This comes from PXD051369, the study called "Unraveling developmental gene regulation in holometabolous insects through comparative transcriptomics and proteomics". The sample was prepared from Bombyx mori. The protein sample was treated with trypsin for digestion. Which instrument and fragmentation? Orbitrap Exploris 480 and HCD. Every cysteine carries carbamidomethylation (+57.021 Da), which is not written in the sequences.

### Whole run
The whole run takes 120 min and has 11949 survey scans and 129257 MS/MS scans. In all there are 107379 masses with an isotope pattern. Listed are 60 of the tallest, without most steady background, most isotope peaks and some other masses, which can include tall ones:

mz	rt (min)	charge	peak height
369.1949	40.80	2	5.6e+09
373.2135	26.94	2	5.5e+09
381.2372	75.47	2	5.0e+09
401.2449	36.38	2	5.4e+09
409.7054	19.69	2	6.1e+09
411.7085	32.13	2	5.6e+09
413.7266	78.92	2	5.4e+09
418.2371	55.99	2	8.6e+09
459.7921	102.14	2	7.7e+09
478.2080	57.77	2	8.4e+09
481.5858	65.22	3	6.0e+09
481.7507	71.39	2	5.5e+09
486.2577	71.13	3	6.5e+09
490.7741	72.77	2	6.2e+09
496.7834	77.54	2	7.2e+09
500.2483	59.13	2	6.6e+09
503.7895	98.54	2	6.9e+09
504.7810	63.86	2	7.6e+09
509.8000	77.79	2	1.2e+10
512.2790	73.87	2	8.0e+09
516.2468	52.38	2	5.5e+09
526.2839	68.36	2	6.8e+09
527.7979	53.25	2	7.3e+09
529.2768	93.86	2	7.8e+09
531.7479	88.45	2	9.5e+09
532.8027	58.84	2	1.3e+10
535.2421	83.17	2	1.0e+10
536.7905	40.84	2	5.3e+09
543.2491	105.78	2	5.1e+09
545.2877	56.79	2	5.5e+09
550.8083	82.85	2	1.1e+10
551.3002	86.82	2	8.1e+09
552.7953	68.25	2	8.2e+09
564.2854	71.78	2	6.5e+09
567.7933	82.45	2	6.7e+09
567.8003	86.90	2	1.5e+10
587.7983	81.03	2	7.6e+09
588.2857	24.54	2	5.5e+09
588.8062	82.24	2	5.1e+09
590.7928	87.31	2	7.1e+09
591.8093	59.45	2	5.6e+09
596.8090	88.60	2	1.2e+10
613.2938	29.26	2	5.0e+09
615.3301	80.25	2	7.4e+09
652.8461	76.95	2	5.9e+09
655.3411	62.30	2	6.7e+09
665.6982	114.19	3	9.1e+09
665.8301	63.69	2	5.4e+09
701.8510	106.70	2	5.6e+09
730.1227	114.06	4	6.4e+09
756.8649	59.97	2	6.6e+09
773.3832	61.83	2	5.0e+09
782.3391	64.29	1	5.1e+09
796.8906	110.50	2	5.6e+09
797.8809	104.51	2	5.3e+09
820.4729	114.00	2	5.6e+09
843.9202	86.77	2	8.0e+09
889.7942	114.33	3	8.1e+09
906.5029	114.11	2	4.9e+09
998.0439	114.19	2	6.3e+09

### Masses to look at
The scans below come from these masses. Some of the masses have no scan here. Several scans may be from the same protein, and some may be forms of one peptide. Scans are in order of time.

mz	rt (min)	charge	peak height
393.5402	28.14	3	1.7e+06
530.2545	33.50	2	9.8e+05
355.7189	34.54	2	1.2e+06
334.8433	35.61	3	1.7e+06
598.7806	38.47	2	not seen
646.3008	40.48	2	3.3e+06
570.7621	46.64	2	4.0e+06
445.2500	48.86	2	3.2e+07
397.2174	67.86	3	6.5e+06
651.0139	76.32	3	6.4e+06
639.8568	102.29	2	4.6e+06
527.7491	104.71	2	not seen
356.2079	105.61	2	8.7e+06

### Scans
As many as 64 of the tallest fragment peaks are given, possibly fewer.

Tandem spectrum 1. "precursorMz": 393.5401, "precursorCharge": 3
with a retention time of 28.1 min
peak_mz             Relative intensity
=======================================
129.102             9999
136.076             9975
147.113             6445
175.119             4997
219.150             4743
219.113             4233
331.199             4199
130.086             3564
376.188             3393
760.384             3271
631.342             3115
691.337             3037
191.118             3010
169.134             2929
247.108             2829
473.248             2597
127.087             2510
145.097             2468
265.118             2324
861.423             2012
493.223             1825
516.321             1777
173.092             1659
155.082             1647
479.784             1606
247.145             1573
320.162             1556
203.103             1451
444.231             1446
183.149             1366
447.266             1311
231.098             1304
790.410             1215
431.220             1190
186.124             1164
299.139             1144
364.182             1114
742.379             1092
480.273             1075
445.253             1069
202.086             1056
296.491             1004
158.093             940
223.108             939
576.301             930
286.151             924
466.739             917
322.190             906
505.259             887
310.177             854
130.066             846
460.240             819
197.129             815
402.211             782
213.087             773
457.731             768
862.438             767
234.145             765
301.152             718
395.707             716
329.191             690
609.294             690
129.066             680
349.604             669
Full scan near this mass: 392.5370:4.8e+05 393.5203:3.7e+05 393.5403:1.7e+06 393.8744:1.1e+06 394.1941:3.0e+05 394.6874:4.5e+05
Fragment matches: 129.102 -> y1-H2O, 130.086 -> y1-NH3, 147.113 -> y1, 219.150 -> a2, 234.145 -> y2, 247.145 -> b2, 301.152 -> int. DGK, 320.162 -> int. FAT, 331.199 -> y3, 431.220 -> y8²⁺, 457.731 -> y9-H2O²⁺, 466.739 -> y9²⁺, 631.342 -> y6, 742.379 -> y7-H2O, 760.384 -> y7
Candidate: VFATEDGKPSK
Assignment confidence: firm

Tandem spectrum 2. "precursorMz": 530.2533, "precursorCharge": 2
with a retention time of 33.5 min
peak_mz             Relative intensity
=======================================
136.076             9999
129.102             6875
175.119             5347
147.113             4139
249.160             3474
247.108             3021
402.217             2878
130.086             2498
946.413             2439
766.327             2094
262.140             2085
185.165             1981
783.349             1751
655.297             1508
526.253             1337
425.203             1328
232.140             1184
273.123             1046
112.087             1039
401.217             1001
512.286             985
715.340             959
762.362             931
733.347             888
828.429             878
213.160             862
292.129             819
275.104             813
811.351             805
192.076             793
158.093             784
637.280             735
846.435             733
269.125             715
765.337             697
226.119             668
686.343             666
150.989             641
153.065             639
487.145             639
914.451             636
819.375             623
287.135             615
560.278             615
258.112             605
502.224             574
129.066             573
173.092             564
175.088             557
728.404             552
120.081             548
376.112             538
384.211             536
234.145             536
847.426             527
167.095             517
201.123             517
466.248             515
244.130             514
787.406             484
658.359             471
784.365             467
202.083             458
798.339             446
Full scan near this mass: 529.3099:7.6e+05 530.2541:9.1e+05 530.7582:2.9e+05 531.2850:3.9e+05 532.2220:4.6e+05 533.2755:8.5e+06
Fragment matches: 129.102 -> y1-H2O, 130.086 -> y1-NH3, 136.076 -> Y immonium, 147.113 -> y1, 244.130 -> y2-H2O, 249.160 -> a2, 262.140 -> y2, 292.129 -> int. YQ, 425.203 -> y3, 526.253 -> y4, 637.280 -> y5-H2O, 655.297 -> y5, 765.337 -> y6-H2O, 766.327 -> y6-NH3, 783.349 -> y6, 946.413 -> y7
Candidate: IYQETYDK
Assignment confidence: firm

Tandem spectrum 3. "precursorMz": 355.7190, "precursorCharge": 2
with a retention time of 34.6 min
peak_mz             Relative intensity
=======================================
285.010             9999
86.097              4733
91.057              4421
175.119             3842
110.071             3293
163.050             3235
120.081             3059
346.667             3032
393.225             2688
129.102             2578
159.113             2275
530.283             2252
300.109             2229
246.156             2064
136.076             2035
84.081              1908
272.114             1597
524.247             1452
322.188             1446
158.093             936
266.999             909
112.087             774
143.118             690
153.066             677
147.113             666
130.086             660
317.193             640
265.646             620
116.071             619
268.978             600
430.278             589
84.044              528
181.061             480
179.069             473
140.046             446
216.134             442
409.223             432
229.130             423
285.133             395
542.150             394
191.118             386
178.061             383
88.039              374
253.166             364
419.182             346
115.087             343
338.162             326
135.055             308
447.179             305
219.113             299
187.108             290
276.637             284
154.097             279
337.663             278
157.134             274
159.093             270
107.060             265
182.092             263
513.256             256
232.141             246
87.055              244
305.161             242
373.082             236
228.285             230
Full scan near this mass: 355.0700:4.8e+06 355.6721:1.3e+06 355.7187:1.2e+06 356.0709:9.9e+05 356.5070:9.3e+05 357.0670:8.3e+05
Fragment matches: nothing assigned
Candidate: unidentified

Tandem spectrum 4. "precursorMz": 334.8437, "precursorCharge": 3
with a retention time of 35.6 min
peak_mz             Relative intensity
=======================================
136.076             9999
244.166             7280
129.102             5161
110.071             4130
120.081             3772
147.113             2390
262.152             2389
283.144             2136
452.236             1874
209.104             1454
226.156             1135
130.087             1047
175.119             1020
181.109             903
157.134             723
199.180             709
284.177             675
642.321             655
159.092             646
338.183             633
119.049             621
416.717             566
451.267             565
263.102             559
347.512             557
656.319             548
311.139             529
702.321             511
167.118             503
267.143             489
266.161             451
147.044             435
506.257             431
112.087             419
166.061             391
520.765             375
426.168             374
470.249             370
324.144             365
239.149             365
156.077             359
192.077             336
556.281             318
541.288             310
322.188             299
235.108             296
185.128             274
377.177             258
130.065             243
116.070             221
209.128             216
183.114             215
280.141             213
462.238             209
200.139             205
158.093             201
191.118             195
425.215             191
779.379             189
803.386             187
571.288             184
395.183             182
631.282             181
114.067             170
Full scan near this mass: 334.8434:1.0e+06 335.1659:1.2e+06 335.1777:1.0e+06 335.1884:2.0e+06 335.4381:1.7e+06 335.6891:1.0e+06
Fragment matches: 110.071 -> H immonium, 120.081 -> F immonium, 129.102 -> y1-H2O, 130.087 -> y1-NH3, 147.113 -> y1, 159.092 -> W immonium, 183.114 -> b2-NH3, 200.139 -> b2, 266.161 -> y2-H2O, 267.143 -> b5²⁺, 284.177 -> y2, 395.183 -> int. AWH, 462.238 -> b4, 470.249 -> y3, 541.288 -> y4, 656.319 -> y5, 702.321 -> b6-NH3, 803.386 -> y6
Candidate: AKFDAWHK
Assignment confidence: firm

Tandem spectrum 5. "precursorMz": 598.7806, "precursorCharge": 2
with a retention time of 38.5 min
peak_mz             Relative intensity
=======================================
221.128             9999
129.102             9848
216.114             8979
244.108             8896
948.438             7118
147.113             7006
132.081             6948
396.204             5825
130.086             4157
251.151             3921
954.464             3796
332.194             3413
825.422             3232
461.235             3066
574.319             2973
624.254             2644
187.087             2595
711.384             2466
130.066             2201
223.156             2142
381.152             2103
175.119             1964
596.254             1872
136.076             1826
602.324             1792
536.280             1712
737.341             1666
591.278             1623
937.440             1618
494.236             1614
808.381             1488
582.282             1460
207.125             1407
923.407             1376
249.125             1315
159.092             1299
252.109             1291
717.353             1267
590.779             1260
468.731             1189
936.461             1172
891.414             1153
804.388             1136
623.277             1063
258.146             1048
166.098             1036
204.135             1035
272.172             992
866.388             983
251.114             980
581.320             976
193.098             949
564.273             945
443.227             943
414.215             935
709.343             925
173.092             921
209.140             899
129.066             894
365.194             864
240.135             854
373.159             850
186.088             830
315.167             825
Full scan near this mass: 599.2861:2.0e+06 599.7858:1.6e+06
Fragment matches: 175.119 -> y1, 221.128 -> a2, 249.125 -> b2, 602.324 -> y5, 717.353 -> y6, 804.388 -> y7, 891.414 -> y8, 948.438 -> y9
Candidate: TFGSSDAEVQR
Assignment confidence: firm

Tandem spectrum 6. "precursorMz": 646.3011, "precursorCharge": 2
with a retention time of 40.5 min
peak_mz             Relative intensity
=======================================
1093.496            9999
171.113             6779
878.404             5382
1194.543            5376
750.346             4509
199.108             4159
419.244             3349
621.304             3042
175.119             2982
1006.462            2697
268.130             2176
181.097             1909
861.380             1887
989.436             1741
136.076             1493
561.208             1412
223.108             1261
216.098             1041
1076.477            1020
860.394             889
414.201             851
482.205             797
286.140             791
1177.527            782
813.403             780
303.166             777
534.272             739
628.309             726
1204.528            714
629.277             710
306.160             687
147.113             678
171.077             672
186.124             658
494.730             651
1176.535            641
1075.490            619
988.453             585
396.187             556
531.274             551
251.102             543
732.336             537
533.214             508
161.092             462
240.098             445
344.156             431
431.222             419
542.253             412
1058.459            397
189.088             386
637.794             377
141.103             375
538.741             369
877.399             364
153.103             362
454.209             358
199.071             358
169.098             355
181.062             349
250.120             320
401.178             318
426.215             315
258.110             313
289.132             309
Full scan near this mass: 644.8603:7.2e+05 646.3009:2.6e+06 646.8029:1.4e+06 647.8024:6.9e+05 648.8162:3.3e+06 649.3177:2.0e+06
Fragment matches: 161.092 -> int. TS-CO, 171.077 -> int. TS-H2O, 171.113 -> a2, 175.119 -> y1, 181.097 -> b2-H2O, 189.088 -> int. TS, 199.108 -> b2, 216.098 -> int. SQ, 240.098 -> int. QE-H2O, 258.110 -> int. QE, 268.130 -> b3-H2O, 286.140 -> b3, 289.132 -> y2-NH3, 306.160 -> y2, 344.156 -> int. SQQ, 396.187 -> b4-H2O, 414.201 -> b4, 419.244 -> y3, 494.730 -> y8-H2O²⁺, 534.272 -> y4, 538.741 -> y9-NH3²⁺, 542.253 -> b5, 621.304 -> y5, 637.794 -> parent-NH3²⁺, 732.336 -> y6-H2O, 750.346 -> y6, 860.394 -> y7-H2O, 861.380 -> y7-NH3, 878.404 -> y7, 988.453 -> y8-H2O, 989.436 -> y8-NH3, 1006.462 -> y8, 1075.490 -> y9-H2O, 1076.477 -> y9-NH3, 1093.496 -> y9, 1176.535 -> y10-H2O, 1177.527 -> y10-NH3, 1194.543 -> y10
Candidate: PTSQQESDLMR
Assignment confidence: firm

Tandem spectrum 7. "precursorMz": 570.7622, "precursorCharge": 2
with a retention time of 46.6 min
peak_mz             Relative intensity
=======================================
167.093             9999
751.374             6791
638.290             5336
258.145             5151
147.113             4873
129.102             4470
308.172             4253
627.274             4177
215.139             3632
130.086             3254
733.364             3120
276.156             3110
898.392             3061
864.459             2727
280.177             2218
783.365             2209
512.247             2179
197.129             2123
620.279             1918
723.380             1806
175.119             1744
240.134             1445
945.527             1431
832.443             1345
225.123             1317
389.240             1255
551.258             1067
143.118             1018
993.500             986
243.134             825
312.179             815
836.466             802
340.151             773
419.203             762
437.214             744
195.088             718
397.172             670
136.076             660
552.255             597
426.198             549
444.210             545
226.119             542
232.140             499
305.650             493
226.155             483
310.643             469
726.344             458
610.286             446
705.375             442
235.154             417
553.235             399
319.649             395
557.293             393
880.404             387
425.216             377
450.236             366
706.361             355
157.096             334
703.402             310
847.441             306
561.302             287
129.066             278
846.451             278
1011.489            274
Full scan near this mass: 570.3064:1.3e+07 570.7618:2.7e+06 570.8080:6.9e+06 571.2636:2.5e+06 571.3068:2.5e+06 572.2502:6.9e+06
Fragment matches: 136.076 -> Y immonium, 175.119 -> y1, 215.139 -> a2, 225.123 -> b2-H2O, 243.134 -> b2, 340.151 -> b3-H2O, 397.172 -> b4-H2O, 425.216 -> y3, 512.247 -> y4, 627.274 -> y5, 726.344 -> y6, 783.365 -> y7, 898.392 -> y8
Candidate: ELDGVDSSYR
Assignment confidence: firm

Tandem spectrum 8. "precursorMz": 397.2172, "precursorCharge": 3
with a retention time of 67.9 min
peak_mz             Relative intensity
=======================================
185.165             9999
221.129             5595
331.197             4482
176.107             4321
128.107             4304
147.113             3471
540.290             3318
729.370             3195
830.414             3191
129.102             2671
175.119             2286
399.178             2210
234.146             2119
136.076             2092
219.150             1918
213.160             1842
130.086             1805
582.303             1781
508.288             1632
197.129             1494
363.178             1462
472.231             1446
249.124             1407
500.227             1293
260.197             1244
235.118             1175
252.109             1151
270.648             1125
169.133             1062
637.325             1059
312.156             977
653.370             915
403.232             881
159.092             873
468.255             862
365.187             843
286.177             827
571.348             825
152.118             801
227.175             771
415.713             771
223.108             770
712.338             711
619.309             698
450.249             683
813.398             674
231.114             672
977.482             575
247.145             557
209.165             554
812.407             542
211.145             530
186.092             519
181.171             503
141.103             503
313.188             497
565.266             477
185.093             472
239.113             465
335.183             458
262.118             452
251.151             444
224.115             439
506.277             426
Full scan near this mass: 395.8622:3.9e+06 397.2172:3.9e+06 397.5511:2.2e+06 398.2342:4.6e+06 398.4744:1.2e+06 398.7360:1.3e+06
Fragment matches: 129.102 -> y1-H2O, 130.086 -> y1-NH3, 147.113 -> y1, 185.165 -> a2, 213.160 -> b2, 234.146 -> y2, 313.188 -> y3-H2O, 331.197 -> y3, 365.187 -> y6²⁺, 399.178 -> int. FNH, 415.713 -> y7²⁺, 450.249 -> y4-H2O, 468.255 -> y4, 500.227 -> int. TFNH, 565.266 -> y5-NH3, 582.303 -> y5, 712.338 -> y6-NH3, 729.370 -> y6, 812.407 -> y7-H2O, 813.398 -> y7-NH3, 830.414 -> y7, 977.482 -> y8
Candidate: LVFTFNHPSK
Assignment confidence: firm

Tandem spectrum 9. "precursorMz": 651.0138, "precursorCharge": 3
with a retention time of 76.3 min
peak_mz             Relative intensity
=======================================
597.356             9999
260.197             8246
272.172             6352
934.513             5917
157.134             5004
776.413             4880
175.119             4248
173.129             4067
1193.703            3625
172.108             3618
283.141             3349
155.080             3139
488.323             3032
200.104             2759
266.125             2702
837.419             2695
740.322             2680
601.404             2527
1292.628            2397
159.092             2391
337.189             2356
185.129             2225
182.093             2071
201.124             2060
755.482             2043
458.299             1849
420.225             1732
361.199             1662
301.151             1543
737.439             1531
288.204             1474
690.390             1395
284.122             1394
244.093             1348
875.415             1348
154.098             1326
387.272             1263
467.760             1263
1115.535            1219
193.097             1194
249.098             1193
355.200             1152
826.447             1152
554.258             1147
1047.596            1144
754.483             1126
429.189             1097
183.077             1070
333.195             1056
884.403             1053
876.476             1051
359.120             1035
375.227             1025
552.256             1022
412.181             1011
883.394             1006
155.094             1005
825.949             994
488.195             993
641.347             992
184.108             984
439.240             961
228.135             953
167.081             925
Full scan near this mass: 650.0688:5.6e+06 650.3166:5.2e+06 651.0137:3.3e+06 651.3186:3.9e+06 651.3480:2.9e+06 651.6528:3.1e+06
Fragment matches: 172.108 -> a2, 182.093 -> b2-H2O, 183.077 -> b2-NH3, 200.104 -> b2, 244.093 -> int. GDA, 260.197 -> y2, 283.141 -> b3-H2O, 284.122 -> b3-NH3, 301.151 -> b3, 359.120 -> int. GDAD, 375.227 -> y3, 439.240 -> int. PANR, 554.258 -> b6-H2O, 597.356 -> y11²⁺, 690.390 -> y13²⁺, 740.322 -> b8-H2O, 776.413 -> y15²⁺, 825.949 -> y16²⁺, 826.447 -> y16²⁺ M+1, 837.419 -> b17-H2O²⁺, 876.476 -> y17²⁺, 1193.703 -> y11
Candidate: QATVGDADPANRPGLLDLK
Assignment confidence: good

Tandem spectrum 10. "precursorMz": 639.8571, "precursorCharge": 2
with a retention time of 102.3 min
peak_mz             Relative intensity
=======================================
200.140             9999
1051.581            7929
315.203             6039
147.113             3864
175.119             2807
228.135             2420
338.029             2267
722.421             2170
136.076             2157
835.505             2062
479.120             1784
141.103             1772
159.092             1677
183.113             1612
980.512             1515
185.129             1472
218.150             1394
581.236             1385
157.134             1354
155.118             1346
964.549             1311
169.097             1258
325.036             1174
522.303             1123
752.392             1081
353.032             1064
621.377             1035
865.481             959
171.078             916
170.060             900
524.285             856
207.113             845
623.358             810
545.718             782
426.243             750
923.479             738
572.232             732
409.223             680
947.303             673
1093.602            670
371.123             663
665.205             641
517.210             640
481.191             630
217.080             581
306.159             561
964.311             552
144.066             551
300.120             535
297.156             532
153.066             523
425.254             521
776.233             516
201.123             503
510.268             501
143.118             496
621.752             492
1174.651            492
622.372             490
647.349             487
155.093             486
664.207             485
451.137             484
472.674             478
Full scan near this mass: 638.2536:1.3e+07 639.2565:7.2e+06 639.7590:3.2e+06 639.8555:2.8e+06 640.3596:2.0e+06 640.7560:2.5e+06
Fragment matches: 175.119 -> y1, 200.140 -> a2, 228.135 -> b2, 297.156 -> b3-H2O, 409.223 -> y3, 522.303 -> y4, 621.377 -> y5, 722.421 -> y6, 835.505 -> y7, 964.549 -> y8, 1051.581 -> y9
Candidate: NISELTVLSFR
Assignment confidence: firm

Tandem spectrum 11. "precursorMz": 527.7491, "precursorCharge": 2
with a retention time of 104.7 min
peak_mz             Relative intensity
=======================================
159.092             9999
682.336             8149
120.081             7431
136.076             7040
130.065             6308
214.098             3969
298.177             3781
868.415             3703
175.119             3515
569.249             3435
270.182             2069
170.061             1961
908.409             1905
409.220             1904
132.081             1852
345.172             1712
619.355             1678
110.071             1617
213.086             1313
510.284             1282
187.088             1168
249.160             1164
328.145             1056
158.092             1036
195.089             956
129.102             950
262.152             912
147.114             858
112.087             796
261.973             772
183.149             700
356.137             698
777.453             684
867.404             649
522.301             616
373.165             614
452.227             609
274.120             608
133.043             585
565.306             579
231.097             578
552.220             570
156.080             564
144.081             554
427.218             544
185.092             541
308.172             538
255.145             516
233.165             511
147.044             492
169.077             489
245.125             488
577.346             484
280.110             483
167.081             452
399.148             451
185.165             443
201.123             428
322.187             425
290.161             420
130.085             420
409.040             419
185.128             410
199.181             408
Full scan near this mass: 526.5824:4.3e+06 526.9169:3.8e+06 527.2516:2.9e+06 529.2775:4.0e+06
Fragment matches: 112.087 -> R-NH3 immonium, 120.081 -> F immonium, 133.043 -> C(cam) immonium, 158.092 -> y1-NH3, 159.092 -> W immonium, 175.119 -> y1, 245.125 -> y2-NH3, 262.152 -> y2, 345.172 -> a2, 373.165 -> b2, 409.220 -> y3, 552.220 -> y4-NH3, 569.249 -> y4, 682.336 -> y5, 868.415 -> y6
Candidate: WWLCFSR
Assignment confidence: firm

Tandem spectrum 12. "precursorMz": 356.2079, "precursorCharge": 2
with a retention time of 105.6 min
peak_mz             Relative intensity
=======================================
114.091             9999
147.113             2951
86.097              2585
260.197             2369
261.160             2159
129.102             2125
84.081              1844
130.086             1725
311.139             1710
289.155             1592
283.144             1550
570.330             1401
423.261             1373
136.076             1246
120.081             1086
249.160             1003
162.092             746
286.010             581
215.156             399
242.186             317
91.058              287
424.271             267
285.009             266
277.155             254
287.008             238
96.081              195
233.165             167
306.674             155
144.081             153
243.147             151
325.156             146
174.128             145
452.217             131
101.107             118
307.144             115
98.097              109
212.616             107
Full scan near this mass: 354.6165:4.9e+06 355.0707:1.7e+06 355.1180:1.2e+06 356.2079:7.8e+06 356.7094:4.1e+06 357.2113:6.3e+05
Fragment matches: nothing assigned
Candidate: not identified

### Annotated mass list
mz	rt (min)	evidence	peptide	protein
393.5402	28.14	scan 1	VFATEDGKPSK	Actin-related protein 2/3 complex subunit 3 (Q0G9Y6)
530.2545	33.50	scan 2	IYQETYDK	C2H2-type domain-containing protein (A0A8R2AKA0)
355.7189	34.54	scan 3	no label	-
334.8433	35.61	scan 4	AKFDAWHK	Acyl-CoA-binding protein (Q9NBL5)
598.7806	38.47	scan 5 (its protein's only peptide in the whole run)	TFGSSDAEVQR	pseudouridine 5'-phosphatase (A0A8R2DPC5) (rests on one peptide)
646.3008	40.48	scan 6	PTSQQESDLMR	Actin-related protein 2/3 complex subunit 3 (Q0G9Y6)
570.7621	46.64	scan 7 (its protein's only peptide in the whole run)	ELDGVDSSYR	glutaryl-CoA dehydrogenase (ETF) (A0A8R2AUB7) (rests on one peptide)
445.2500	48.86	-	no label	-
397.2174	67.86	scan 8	LVFTFNHPSK	Protein arginine N-methyltransferase (A0A8R2C791)
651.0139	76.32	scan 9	QATVGDADPANRPGLLDLK	Acyl-CoA-binding protein (Q9NBL5)
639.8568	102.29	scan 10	NISELTVLSFR	C2H2-type domain-containing protein (A0A8R2AKA0)
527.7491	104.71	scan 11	WWLCFSR	Actin-related protein 2/3 complex subunit 3 (Q0G9Y6)
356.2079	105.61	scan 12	no label	-

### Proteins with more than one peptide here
- Scans 1, 6 and 11: 3 peptides of Actin-related protein 2/3 complex subunit 3 (751839, Q0G9Y6). These scans cover residues 120-130 and 148-165 of its 178 residues.
- Scans 2 and 10: 2 peptides of C2H2-type domain-containing protein (101746228, A0A8R2AKA0). These scans cover residues 11-21 and 224-231 of its 752 residues.
- Scans 4 and 9: 2 peptides of Acyl-CoA-binding protein (692574, Q9NBL5). These scans cover residues 35-53 and 56-63 of its 91 residues.